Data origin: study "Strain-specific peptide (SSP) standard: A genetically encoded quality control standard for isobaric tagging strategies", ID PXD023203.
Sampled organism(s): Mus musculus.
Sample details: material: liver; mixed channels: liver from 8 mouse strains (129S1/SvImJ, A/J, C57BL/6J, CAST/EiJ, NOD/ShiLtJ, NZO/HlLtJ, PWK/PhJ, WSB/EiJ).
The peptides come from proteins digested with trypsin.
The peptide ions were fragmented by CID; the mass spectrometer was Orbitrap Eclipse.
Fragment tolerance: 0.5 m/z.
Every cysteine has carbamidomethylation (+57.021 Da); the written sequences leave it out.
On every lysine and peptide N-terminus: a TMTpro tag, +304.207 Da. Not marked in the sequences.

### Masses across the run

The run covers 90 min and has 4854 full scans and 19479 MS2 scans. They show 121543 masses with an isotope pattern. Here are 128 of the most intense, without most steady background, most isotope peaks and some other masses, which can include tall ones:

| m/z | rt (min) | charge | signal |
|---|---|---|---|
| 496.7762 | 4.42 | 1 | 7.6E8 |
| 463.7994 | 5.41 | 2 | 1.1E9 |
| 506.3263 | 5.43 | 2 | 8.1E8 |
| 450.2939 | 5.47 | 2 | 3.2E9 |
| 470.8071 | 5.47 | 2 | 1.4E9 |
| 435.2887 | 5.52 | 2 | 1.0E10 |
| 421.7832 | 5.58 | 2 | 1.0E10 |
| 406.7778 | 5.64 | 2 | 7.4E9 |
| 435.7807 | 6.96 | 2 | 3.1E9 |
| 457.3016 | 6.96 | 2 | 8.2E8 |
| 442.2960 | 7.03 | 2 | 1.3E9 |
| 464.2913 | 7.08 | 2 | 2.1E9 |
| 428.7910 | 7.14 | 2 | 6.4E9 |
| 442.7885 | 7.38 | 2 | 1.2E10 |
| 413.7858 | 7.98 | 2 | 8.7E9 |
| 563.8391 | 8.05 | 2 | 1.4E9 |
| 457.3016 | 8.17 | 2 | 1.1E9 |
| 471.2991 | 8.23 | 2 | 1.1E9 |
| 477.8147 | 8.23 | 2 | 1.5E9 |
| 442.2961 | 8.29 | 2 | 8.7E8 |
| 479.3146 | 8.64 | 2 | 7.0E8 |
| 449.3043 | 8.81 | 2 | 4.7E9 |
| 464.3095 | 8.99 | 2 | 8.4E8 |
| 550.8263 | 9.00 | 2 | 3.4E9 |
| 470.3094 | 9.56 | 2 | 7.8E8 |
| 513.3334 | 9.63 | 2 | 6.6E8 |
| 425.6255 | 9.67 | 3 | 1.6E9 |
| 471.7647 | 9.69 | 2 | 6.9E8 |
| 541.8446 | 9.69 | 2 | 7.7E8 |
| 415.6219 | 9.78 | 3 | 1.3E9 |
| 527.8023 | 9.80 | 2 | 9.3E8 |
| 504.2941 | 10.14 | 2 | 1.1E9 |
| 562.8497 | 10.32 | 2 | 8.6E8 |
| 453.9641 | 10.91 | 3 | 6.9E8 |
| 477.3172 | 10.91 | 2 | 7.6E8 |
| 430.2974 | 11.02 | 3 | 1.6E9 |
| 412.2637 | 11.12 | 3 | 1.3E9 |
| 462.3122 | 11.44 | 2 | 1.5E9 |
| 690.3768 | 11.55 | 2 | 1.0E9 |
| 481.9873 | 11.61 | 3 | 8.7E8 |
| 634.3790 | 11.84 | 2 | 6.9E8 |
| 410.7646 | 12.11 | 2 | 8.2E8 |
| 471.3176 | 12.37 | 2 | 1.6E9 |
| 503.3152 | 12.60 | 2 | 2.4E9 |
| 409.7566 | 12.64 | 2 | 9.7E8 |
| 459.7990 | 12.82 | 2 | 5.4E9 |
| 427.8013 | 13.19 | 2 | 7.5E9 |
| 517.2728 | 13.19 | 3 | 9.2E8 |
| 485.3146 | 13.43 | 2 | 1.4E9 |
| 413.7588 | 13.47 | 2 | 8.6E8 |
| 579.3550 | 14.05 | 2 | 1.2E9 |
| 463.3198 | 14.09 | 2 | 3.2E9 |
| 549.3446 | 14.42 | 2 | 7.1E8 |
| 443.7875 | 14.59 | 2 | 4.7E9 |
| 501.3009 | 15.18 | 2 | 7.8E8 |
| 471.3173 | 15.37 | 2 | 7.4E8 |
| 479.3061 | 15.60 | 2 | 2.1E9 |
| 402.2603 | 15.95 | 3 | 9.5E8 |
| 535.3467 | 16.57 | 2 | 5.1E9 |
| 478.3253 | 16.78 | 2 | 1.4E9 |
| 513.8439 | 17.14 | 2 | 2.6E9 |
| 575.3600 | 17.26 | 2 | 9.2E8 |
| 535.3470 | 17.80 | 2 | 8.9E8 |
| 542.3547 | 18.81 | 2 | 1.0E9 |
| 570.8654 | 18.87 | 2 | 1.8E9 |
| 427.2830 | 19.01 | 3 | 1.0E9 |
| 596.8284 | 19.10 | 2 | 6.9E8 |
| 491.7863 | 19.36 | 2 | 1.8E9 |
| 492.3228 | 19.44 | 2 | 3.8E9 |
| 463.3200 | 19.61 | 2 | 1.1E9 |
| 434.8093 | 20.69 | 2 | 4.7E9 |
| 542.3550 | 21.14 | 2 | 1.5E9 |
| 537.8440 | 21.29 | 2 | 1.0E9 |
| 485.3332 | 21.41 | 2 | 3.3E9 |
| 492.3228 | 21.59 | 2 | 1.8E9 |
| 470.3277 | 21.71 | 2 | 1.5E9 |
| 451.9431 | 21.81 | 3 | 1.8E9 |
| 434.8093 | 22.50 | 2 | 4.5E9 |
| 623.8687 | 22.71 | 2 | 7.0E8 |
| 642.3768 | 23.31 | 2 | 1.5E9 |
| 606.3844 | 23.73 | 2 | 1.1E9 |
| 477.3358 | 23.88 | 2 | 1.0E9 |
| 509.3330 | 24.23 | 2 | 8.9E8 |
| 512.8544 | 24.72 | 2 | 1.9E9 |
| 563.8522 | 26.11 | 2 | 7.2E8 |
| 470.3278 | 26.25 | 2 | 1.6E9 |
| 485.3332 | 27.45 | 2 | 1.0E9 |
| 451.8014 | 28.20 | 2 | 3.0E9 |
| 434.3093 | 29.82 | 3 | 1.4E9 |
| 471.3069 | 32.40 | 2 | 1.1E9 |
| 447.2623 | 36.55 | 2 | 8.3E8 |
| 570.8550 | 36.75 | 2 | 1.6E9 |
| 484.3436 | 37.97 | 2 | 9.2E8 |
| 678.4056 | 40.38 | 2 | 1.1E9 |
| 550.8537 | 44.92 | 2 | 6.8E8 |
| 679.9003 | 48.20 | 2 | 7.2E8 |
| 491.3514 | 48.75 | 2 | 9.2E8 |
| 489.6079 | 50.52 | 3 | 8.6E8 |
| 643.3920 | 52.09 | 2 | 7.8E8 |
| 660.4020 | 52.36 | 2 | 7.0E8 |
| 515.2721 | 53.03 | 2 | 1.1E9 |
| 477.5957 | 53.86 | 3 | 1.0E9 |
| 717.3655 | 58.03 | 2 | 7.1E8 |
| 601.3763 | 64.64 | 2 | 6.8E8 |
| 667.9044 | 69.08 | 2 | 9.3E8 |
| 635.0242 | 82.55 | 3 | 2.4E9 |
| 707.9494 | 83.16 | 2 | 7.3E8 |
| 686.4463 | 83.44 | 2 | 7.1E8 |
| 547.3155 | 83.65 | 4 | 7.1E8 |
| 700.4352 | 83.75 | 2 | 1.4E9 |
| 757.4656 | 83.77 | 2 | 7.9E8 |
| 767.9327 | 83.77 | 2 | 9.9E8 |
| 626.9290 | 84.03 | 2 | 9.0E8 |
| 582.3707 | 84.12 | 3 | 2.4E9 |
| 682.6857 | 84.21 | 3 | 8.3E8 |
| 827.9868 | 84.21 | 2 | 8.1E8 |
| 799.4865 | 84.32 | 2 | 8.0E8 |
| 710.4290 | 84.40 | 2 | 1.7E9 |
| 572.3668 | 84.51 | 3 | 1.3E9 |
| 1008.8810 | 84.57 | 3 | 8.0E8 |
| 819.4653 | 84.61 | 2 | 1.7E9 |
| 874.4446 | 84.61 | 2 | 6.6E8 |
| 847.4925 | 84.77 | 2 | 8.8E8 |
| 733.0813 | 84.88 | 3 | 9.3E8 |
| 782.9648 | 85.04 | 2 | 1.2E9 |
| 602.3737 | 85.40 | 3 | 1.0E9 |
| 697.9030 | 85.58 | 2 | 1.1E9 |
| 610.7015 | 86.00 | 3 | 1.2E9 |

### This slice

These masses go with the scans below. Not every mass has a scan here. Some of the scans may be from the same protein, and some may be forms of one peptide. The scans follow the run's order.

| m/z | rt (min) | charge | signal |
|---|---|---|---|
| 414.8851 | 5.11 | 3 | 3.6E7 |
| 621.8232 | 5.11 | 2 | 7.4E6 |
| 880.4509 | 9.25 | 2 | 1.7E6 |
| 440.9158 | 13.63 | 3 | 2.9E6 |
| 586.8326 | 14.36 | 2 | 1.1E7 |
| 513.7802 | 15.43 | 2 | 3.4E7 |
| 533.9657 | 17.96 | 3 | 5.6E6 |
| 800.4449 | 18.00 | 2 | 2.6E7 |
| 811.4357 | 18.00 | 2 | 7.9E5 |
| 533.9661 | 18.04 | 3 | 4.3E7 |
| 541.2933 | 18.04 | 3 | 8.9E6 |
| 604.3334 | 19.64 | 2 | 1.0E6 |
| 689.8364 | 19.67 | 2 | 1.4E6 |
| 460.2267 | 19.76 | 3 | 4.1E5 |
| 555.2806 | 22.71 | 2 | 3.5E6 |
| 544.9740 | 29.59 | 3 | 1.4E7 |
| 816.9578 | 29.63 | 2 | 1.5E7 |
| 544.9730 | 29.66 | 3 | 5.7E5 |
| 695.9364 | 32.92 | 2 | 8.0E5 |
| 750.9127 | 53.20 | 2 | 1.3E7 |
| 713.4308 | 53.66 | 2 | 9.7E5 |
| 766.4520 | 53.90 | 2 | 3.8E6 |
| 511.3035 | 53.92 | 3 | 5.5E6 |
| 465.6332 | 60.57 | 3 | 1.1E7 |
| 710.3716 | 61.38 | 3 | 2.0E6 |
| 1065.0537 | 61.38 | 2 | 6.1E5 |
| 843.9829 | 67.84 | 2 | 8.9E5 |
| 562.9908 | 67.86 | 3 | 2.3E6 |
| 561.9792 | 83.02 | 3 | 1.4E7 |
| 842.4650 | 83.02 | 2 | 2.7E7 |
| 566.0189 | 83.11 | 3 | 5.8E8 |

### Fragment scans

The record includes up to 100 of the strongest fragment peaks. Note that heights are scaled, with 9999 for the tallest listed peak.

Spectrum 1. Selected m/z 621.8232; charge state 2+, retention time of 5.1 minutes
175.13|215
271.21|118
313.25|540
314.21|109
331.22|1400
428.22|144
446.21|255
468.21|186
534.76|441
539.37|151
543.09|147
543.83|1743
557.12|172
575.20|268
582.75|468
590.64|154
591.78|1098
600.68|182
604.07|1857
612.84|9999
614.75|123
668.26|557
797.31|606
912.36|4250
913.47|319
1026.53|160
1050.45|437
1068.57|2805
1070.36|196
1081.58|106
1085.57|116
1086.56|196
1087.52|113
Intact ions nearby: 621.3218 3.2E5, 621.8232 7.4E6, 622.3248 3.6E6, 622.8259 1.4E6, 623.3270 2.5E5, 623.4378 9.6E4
Possible identities:
- YAEEDRR [0.99]
Fragment matches: 175.13 is y1; 313.25 is y2-18; 331.22 is y2; 446.21 is y3; 468.21 is b1; 534.76 is b6^2; 575.20 is y4; 612.84 is precursor-18^2; 668.26 is b3; 797.31 is b4; 912.36 is b5; 913.47 is b5 iso1; 1050.45 is b6-18; 1068.57 is b6

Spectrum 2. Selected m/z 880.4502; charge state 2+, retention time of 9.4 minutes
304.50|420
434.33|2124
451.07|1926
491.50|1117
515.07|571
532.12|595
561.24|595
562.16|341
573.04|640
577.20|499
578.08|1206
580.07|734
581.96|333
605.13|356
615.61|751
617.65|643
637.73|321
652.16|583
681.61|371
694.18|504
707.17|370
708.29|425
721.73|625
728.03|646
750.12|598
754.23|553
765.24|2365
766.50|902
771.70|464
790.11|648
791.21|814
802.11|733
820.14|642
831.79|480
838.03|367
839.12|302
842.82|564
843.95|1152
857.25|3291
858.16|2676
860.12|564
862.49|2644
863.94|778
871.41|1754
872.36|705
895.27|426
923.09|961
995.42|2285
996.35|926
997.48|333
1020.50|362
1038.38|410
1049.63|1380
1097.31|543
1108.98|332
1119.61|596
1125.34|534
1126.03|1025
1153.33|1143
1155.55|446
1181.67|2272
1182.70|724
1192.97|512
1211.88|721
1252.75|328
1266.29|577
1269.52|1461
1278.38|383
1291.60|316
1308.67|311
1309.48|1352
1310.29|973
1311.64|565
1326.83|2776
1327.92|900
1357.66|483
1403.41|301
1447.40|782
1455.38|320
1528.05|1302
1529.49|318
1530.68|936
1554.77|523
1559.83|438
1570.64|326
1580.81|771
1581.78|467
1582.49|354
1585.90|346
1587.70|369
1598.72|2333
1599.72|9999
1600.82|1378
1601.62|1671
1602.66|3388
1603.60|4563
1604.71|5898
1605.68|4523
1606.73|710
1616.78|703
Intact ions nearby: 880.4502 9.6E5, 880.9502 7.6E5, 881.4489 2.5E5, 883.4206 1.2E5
Possible identities:
- EGSGSS(fo)GTGEQK [0.55]
- EGSGSSGT(fo)GEQK [0.25]
- EGSGS(fo)SGTGEQK [0.10]
The fragments leave the site open.
Fragment matches for the leading candidate: 434.33 is b1 or y1-17; 451.07 is y1; 578.08 is b3; 694.18 is a5; 708.29 is y3; 765.24 is y4; 871.41 is precursor-18^2; 995.42 is b8; 996.35 is b8 iso1; 1020.50 is y7-18; 1038.38 is y7; 1125.34 is y8; 1181.67 is b10; 1182.70 is b10 iso1; 1269.52 is y10; 1291.60 is b11-18; 1308.67 is y11-18; 1309.48 is b11; 1310.29 is b11 iso1; 1326.83 is y11; 1327.92 is y11 iso1

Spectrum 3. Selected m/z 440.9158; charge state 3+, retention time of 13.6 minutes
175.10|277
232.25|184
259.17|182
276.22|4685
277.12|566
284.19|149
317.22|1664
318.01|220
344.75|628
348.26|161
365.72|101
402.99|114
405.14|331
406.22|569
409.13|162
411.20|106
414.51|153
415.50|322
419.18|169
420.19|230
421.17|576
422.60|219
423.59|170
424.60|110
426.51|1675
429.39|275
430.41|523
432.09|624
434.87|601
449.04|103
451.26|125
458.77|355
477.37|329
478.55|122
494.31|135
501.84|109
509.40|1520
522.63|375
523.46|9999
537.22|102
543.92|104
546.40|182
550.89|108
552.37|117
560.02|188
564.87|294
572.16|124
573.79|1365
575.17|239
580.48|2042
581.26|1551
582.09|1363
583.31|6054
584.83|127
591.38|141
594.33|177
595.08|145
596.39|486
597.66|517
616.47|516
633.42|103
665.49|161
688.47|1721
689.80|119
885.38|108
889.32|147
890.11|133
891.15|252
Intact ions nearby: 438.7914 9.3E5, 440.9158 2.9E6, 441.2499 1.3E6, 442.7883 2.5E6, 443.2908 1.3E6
Possible identities:
- TARPWETR [0.99]
Fragment matches: 175.10 is y1; 276.22 is y2; 317.22 is b3^2; 344.75 is y5^2; 405.14 is y3; 406.22 is b1; 477.37 is b2; 478.55 is b2 iso1; 523.46 is b6^2; 564.87 is b7-18^2; 573.79 is b7^2; 616.47 is b3-17; 688.47 is y5

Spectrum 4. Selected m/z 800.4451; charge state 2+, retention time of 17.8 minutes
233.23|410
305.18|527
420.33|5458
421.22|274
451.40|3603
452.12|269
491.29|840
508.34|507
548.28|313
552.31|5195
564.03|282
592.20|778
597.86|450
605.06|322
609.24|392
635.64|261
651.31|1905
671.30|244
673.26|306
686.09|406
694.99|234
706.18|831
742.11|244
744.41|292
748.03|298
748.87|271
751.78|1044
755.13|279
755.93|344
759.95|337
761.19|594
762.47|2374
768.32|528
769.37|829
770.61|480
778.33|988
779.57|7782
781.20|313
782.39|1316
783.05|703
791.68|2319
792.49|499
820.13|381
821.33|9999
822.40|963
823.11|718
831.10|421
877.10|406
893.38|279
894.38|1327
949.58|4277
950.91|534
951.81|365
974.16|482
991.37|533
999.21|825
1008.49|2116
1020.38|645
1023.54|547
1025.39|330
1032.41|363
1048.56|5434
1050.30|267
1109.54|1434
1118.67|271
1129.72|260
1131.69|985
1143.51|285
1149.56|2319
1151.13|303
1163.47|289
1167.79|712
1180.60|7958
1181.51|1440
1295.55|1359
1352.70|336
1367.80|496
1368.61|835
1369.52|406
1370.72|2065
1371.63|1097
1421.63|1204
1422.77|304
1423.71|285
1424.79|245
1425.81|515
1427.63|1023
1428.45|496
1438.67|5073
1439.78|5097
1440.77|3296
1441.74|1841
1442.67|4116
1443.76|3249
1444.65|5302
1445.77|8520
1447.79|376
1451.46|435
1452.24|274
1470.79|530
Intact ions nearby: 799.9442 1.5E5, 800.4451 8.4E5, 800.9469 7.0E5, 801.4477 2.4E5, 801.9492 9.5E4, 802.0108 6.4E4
Possible identities:
- DATNDQVTK [0.99]
Fragment matches: 420.33 is b1; 421.22 is b1 iso1; 451.40 is y1; 491.29 is b2; 552.31 is y2; 592.20 is b3; 651.31 is y3; 706.18 is b4; 762.47 is y4-17; 779.57 is y4; 791.68 is precursor-18^2; 821.33 is b5; 822.40 is b5 iso1; 894.38 is y5; 949.58 is b6; 1008.49 is y6; 1048.56 is b7; 1109.54 is y7; 1131.69 is b8-18; 1149.56 is b8; 1180.60 is y8; 1181.51 is y8 iso1

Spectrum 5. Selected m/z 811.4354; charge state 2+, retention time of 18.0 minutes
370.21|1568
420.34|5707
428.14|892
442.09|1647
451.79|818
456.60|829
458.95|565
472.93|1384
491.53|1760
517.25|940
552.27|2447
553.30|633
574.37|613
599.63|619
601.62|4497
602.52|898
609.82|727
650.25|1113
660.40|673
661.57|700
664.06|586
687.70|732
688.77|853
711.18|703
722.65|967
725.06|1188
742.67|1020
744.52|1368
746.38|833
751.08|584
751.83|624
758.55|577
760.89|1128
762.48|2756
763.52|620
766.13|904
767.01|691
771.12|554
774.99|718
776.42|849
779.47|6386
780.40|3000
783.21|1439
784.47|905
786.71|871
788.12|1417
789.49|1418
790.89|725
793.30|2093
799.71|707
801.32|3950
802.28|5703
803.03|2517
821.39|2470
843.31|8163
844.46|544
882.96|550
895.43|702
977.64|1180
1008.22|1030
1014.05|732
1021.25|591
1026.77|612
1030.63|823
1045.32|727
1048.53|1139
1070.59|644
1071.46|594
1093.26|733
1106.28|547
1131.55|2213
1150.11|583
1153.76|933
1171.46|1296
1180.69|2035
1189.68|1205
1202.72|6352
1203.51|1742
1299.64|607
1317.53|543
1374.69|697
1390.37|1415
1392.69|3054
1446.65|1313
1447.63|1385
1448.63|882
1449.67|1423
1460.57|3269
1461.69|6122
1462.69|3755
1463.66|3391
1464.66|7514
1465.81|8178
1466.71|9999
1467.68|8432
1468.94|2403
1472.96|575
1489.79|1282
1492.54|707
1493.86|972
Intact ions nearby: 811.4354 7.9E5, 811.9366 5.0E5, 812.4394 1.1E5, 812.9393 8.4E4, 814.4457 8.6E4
Compared with scan 4, this peptide measures about 21.98 Da heavier. The peaks in common include scan 4's b1, y2 and y4. Moved by the same mass: that scan's b5 to 843.31, b7 to 1070.59, b8 to 1171.46, y6 to 1030.63, y7 to 1131.55.
Possible identities:
- DATNDQVTK with a sodium ion in place of a proton (+21.982 Da); the site is not settled [0.90]
Fragment matches: 420.34 is b1; 458.95 is y5^2; 552.27 is y2; 553.30 is y2 iso1; 574.37 is b3-18; 601.62 is y8^2; 762.48 is y4-17; 763.52 is y4-17 iso1; 779.47 is y4; 780.40 is y4 iso1; 802.28 is precursor-18^2; 843.31 is b5; 844.46 is b5 iso1; 1030.63 is y6; 1070.59 is b7; 1131.55 is y7; 1171.46 is b8; 1202.72 is y8

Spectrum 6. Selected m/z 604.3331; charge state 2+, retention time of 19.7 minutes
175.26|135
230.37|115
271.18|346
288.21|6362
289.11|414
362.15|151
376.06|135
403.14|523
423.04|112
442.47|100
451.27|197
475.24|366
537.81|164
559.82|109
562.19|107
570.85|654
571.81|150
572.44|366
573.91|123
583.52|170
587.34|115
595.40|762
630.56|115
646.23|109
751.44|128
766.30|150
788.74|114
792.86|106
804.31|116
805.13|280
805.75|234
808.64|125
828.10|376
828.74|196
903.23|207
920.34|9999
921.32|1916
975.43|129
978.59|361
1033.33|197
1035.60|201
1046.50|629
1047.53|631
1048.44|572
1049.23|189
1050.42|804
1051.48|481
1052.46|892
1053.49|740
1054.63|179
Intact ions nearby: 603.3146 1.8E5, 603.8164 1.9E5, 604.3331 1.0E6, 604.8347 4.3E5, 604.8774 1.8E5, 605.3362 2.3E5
Possible identities:
- GLSNEDIR [0.95]
Fragment matches: 271.18 is y2-17; 288.21 is y2; 403.14 is y3; 475.24 is b2; 595.40 is precursor-18^2; 805.13 is b5; 903.23 is b6-17; 920.34 is b6; 921.32 is b6 iso1

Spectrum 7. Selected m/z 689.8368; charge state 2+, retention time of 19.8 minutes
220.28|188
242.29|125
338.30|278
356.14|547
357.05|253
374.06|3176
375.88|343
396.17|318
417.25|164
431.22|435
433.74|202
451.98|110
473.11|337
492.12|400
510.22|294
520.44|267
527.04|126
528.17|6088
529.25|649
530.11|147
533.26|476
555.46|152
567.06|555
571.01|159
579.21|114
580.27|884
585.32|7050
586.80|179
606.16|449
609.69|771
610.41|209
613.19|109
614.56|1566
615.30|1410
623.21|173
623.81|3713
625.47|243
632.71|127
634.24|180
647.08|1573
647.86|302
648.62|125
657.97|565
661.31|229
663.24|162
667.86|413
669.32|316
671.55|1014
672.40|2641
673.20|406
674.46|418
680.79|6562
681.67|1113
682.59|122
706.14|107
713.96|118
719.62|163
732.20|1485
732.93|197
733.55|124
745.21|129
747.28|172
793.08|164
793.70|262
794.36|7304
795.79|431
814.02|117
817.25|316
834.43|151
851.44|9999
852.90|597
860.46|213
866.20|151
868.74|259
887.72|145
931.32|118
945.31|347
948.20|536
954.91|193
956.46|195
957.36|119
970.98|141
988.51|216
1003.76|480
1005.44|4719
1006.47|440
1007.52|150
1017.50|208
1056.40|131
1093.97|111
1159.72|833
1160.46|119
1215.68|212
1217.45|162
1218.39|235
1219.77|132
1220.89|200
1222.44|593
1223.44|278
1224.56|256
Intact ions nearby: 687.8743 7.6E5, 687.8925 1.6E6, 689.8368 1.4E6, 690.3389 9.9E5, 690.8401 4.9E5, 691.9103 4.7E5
Possible identities:
- GGGGNFGPGPGSN [0.99]
Fragment matches: 356.14 is y4-18; 374.06 is y4; 431.22 is y5; 510.22 is y6-18; 528.17 is y6; 529.25 is y6 iso1; 533.26 is b4; 585.32 is y7; 647.08 is b5; 680.79 is precursor-18^2; 732.20 is y8; 794.36 is b6; 851.44 is b7; 988.51 is b9-17; 1005.44 is b9; 1006.47 is b9 iso1; 1017.50 is y12; 1159.72 is b11

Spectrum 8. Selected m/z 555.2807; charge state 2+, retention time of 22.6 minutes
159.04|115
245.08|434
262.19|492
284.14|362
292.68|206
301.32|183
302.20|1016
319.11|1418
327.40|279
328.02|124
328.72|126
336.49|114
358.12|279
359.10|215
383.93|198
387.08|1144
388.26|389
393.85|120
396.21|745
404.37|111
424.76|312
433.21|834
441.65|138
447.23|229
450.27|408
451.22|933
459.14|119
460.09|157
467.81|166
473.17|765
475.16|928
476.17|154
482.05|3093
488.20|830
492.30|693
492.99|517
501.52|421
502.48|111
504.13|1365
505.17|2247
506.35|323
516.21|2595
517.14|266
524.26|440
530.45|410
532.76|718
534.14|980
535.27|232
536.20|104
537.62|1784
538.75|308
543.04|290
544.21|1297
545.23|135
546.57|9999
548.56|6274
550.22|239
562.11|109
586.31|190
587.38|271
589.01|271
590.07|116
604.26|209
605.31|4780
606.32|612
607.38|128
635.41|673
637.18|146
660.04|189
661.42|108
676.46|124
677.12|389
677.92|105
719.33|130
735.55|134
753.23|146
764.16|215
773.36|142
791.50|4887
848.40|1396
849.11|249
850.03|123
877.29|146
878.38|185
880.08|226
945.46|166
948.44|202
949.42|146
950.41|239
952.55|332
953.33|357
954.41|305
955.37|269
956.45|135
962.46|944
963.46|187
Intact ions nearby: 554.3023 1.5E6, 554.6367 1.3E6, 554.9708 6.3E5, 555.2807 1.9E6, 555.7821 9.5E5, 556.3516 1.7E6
Possible identities:
- QATWGNE [0.99]
Fragment matches: 245.08 is y2-17; 262.19 is y2; 319.11 is y3; 433.21 is b1; 488.20 is y4-17; 504.13 is b2; 505.17 is y4; 506.35 is y4 iso1; 546.57 is precursor-18^2; 587.38 is b3-18; 605.31 is b3; 791.50 is b4; 848.40 is b5; 962.46 is b6; 963.46 is b6 iso1

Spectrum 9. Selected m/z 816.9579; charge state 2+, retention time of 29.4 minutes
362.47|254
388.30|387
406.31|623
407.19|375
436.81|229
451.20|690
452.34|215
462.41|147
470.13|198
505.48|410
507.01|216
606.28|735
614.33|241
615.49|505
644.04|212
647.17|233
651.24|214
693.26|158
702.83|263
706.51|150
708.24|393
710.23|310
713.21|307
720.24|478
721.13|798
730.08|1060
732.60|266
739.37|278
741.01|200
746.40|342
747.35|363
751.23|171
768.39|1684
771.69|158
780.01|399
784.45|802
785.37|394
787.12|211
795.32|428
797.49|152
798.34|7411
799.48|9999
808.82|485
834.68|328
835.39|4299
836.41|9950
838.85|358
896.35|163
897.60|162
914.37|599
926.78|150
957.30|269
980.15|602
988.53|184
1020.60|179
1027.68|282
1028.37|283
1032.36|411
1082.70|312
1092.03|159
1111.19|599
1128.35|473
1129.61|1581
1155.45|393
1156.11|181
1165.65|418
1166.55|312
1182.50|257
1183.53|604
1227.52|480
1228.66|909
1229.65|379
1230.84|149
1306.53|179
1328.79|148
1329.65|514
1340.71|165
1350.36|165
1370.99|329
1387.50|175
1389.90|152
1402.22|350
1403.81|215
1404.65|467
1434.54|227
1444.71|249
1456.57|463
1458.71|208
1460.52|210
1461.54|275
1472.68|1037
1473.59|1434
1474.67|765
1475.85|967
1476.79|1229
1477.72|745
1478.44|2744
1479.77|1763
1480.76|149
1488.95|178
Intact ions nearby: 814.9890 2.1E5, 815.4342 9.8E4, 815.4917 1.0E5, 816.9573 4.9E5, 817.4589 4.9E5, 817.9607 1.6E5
Possible identities:
- TVTNDPSYK [0.99]
Fragment matches: 406.31 is b1; 451.20 is y1; 452.34 is y1 iso1; 606.28 is b3; 614.33 is y2; 720.24 is b4; 798.34 is y4; 835.39 is b5; 914.37 is b6-18; 1182.50 is b8; 1227.52 is y8

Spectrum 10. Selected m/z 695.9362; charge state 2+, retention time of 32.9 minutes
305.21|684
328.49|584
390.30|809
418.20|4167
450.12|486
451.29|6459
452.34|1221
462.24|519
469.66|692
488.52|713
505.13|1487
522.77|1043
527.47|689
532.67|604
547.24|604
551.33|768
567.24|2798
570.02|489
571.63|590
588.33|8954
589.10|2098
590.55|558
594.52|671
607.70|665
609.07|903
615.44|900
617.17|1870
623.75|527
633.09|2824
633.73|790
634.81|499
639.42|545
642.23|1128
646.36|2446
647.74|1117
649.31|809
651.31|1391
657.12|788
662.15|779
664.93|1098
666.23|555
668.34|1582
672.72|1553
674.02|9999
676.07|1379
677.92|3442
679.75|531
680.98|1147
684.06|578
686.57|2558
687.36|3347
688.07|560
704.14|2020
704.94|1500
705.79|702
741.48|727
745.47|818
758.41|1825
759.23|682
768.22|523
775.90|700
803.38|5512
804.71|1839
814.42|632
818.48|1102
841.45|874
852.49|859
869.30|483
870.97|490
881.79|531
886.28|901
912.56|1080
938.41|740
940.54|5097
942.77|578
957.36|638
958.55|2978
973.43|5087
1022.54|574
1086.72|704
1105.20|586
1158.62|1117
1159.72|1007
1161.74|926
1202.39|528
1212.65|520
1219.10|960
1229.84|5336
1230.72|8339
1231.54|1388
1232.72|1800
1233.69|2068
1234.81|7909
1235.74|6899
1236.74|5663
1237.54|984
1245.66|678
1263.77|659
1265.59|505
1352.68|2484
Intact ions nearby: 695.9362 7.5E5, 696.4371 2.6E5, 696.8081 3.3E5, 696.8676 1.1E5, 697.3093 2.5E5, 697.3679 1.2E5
Possible identities:
- LSQAVHK [0.99]
Fragment matches: 390.30 is a1; 418.20 is b1; 451.29 is y1; 452.34 is y1 iso1; 505.13 is b2; 588.33 is y2; 615.44 is b3-18; 633.09 is b3; 758.41 is y4; 759.23 is y4 iso1; 803.38 is b5; 886.28 is y5; 940.54 is b6; 973.43 is y6

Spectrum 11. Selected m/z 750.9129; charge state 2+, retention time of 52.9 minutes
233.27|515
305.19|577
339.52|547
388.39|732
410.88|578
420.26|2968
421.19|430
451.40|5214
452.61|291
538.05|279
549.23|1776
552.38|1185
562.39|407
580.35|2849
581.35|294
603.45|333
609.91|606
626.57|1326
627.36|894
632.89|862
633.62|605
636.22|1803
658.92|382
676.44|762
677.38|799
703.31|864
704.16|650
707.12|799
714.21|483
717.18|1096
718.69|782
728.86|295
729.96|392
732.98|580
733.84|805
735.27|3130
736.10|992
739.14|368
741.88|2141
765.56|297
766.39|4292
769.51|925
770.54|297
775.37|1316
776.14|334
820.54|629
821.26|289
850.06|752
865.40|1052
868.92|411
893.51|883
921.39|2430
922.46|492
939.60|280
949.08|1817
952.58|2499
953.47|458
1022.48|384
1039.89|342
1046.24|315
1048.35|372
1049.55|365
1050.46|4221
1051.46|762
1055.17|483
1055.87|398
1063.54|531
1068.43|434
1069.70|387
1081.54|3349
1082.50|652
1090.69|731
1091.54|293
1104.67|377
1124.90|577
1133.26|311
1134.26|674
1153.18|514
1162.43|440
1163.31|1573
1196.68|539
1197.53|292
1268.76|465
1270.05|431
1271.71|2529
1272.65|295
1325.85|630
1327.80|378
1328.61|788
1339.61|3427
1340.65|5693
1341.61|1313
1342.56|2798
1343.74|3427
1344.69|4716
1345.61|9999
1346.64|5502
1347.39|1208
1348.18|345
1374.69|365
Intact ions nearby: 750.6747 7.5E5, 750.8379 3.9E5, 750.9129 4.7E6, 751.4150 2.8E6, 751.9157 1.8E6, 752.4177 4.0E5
Possible identities:
- DESVWEK [0.99]
Fragment matches: 420.26 is b1; 421.19 is b1 iso1; 451.40 is y1; 549.23 is b2; 562.39 is y2-18; 580.35 is y2; 581.35 is y2 iso1; 636.22 is b3; 735.27 is b4; 736.10 is b4 iso1; 741.88 is precursor-18^2; 766.39 is y3; 865.40 is y4; 921.39 is b5; 922.46 is b5 iso1; 952.58 is y5; 953.47 is y5 iso1; 1022.48 is a6; 1050.46 is b6; 1051.46 is b6 iso1; 1063.54 is y6-18; 1081.54 is y6; 1082.50 is y6 iso1

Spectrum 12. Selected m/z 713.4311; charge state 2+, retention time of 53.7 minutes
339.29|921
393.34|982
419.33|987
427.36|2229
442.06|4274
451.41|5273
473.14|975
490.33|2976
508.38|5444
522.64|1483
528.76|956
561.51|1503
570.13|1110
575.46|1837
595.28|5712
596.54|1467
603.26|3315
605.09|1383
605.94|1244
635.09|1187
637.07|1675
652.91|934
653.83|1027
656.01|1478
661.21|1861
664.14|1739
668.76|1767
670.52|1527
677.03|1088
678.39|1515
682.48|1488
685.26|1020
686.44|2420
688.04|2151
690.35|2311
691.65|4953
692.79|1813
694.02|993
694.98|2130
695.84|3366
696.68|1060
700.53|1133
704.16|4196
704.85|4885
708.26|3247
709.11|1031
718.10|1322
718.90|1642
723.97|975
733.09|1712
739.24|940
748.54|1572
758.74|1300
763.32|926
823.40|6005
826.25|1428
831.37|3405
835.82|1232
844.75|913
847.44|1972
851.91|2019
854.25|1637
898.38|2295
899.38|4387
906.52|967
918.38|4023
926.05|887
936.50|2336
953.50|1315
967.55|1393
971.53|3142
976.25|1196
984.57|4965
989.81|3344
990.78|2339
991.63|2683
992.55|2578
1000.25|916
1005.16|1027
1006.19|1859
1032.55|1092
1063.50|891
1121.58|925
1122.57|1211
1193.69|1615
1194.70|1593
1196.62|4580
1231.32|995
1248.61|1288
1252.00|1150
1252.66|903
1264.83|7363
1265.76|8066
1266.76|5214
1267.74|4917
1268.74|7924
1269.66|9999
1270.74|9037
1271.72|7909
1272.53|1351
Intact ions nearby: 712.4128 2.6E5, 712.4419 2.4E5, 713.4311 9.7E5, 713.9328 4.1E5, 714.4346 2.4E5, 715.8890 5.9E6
Possible identities:
- GQLDLSGK [0.98]
Fragment matches: 451.41 is y1; 473.14 is b2-17; 490.33 is b2 or y2-18; 508.38 is y2; 595.28 is y3; 603.26 is b3; 690.35 is y4-18 or a4; 704.16 is precursor-18^2; 708.26 is y4; 709.11 is y4 iso1; 823.40 is y5; 831.37 is b5; 918.38 is b6; 936.50 is y6

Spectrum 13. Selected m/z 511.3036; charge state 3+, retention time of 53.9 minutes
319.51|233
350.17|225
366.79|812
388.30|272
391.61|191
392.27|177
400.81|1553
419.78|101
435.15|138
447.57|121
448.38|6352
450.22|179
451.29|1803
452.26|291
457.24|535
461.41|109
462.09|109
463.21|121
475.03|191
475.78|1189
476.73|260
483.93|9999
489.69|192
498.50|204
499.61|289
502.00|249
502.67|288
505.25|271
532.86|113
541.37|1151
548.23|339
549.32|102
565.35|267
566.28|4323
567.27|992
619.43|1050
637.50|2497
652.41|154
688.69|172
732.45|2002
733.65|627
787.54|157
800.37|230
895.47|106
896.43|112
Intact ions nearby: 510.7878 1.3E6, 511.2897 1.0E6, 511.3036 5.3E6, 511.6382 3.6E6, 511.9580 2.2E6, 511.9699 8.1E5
Possible identities:
- TGGVLYADK [0.99]
Fragment matches: 366.79 is b5^2; 400.81 is y4^2; 448.38 is b6^2; 451.29 is y1; 452.26 is y1 iso1; 457.24 is y5^2; 483.93 is b7^2; 541.37 is b8^2; 548.23 is y2-18; 549.32 is y2-18 iso1; 566.28 is y2; 567.27 is y2 iso1; 619.43 is b4; 637.50 is y3; 732.45 is b5; 800.37 is y4

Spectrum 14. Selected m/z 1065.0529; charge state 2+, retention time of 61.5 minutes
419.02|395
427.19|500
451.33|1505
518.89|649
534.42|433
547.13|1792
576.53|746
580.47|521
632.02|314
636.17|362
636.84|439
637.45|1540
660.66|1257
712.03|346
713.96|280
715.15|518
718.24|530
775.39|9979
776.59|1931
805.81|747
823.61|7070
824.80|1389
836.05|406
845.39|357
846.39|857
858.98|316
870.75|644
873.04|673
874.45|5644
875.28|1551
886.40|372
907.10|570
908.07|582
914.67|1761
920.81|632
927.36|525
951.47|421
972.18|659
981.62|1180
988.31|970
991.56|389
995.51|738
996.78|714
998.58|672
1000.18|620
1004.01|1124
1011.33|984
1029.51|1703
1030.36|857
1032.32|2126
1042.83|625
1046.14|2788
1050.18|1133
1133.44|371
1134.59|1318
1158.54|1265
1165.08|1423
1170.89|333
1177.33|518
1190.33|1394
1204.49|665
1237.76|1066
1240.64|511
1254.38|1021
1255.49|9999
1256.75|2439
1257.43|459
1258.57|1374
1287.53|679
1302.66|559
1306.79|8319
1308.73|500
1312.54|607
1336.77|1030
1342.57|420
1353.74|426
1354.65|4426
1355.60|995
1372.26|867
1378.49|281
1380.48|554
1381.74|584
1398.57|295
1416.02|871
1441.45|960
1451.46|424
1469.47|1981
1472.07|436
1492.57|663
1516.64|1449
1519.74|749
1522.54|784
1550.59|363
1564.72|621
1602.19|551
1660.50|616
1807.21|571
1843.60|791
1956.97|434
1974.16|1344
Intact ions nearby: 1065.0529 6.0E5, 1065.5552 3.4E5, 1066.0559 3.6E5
Possible identities:
- NQLDVPYGDGEGEK [0.99]
Fragment matches: 451.33 is y1; 547.13 is b2; 580.47 is y2; 637.45 is y3; 660.66 is b3; 775.39 is b4; 776.59 is b4 iso1; 823.61 is y5; 824.80 is y5 iso1; 846.39 is a5; 874.45 is b5; 875.28 is b5 iso1; 995.51 is y7; 1134.59 is b7; 1158.54 is y8; 1255.49 is y9; 1306.79 is b9; 1336.77 is y10-18; 1354.65 is y10; 1355.60 is y10 iso1; 1469.47 is y11; 1492.57 is b11; 1564.72 is y12-18

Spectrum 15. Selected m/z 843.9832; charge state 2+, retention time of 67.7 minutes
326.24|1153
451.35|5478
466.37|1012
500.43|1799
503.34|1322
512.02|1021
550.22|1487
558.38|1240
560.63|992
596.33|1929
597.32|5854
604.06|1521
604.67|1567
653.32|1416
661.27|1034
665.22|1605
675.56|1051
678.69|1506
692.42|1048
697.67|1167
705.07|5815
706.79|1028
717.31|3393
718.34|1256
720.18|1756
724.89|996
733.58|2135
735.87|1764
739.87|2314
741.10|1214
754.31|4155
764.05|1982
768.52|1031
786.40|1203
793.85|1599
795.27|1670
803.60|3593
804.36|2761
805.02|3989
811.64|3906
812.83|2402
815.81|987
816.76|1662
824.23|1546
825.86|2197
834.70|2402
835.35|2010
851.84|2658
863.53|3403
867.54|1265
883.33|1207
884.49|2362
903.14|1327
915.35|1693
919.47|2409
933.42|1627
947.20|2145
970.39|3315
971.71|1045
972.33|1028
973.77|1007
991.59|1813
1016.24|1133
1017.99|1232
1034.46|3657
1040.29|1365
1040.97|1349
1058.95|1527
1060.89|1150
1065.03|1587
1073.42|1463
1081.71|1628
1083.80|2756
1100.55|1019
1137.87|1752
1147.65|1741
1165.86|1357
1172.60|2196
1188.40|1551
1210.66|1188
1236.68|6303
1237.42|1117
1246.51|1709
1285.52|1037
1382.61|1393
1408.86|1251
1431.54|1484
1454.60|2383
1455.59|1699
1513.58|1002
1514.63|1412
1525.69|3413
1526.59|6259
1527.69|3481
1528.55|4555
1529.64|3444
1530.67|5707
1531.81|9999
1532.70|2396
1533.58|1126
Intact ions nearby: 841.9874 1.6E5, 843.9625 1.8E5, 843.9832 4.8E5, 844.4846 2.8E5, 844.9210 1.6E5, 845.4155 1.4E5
Possible identities:
- PTTLSETMAK [0.99]
Fragment matches: 451.35 is y1; 503.34 is b2; 653.32 is y3; 717.31 is b4; 718.34 is b4 iso1; 754.31 is y4; 786.40 is b5-18; 883.33 is y5; 915.35 is b6-18; 933.42 is b6; 970.39 is y6; 1034.46 is b7; 1236.68 is b9; 1285.52 is y9

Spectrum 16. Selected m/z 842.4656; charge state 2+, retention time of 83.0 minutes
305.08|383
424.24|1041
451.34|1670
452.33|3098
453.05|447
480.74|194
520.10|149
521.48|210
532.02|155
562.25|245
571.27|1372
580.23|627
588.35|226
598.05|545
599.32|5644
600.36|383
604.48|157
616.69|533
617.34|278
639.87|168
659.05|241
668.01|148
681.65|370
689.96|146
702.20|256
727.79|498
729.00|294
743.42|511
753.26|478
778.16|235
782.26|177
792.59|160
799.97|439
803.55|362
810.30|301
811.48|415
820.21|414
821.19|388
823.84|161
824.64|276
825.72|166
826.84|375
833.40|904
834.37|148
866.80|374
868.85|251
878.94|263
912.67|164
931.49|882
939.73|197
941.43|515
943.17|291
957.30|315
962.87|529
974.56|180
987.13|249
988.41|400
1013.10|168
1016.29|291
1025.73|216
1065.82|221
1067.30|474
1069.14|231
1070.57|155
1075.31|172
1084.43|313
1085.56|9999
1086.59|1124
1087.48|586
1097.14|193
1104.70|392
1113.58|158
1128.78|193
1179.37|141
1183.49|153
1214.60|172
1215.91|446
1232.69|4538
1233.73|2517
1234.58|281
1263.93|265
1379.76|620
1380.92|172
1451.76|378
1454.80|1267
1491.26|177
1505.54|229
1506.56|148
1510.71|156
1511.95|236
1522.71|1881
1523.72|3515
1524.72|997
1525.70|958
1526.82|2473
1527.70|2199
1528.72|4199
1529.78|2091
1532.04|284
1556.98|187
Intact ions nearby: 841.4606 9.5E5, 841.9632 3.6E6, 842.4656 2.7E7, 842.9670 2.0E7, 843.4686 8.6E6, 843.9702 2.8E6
Possible identities:
- FFPGSTYEK [0.99]
Fragment matches: 424.24 is a1; 451.34 is y1; 452.33 is b1; 571.27 is a2; 580.23 is y2; 599.32 is b2; 600.36 is b2 iso1; 743.42 is y3; 833.40 is precursor-18^2; 931.49 is y5; 941.43 is b6; 1085.56 is y7; 1104.70 is b7; 1232.69 is y8; 1233.73 is y8 iso1

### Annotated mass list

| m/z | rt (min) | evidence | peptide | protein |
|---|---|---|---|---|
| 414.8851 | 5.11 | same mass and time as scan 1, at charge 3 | YAEEDRR | Hspa9 |
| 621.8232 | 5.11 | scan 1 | YAEEDRR | Hspa9 |
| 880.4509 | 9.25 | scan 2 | EGSGSS(fo)GTGEQK (site uncertain) | Hspa9 |
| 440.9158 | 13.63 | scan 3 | TARPWETR | Ndufs1 |
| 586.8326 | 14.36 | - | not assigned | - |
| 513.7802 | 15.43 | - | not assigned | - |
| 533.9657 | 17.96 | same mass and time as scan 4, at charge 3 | DATNDQVTK | Idh1 |
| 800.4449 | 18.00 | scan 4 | DATNDQVTK | Idh1 |
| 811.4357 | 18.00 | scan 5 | DATNDQVTK with a sodium ion in place of a proton (+21.982 Da) (unlocalised) | Idh1 |
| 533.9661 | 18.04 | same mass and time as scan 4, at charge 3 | DATNDQVTK | Idh1 |
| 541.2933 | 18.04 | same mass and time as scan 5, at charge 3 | DATNDQVTK and a sodium ion in place of a proton (+21.982 Da), position not fixed by the fragments | Idh1 |
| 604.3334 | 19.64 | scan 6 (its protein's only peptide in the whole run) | GLSNEDIR | Cyp4f13 (rests on one peptide) |
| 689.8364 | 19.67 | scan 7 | GGGGNFGPGPGSN | Hnrnpa2b1 |
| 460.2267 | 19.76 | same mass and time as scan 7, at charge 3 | GGGGNFGPGPGSN | Hnrnpa2b1 |
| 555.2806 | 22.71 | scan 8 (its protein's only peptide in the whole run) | QATWGNE | Gstm6 (rests on one peptide) |
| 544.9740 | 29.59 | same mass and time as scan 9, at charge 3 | TVTNDPSYK | Ugt2b34 |
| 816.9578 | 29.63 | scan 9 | TVTNDPSYK | Ugt2b34 |
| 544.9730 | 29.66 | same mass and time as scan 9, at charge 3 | TVTNDPSYK | Ugt2b34 |
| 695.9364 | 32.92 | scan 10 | LSQAVHK | Serpina1a (or a close relative) |
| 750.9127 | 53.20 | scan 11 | DESVWEK | Cyp2d9 |
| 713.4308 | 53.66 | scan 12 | GQLDLSGK | Tfg |
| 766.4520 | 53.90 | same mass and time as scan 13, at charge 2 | TGGVLYADK | Pipox |
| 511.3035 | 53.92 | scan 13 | TGGVLYADK | Pipox |
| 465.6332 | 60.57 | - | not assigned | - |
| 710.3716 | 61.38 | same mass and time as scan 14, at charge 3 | NQLDVPYGDGEGEK | Afmid |
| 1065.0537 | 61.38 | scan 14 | NQLDVPYGDGEGEK | Afmid |
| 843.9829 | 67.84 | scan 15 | PTTLSETMAK | Ugt2b34 |
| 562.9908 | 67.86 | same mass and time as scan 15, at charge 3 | PTTLSETMAK | Ugt2b34 |
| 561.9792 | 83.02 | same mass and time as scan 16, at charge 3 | FFPGSTYEK | Ugt2b34 |
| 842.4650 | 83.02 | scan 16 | FFPGSTYEK | Ugt2b34 |
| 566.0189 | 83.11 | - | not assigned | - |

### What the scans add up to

- Scans 1 and 2: 2 peptides of Stress-70 protein, mitochondrial (Hspa9, P38647). These scans cover residues 568-574 and 660-671 of its 679 residues.
- Scans 9, 15 and 16: 3 peptides of UDP-glucuronosyltransferase (Ugt2b34, Q8K154). These scans cover residues 177-185, 246-255 and 434-442 of its 532 residues.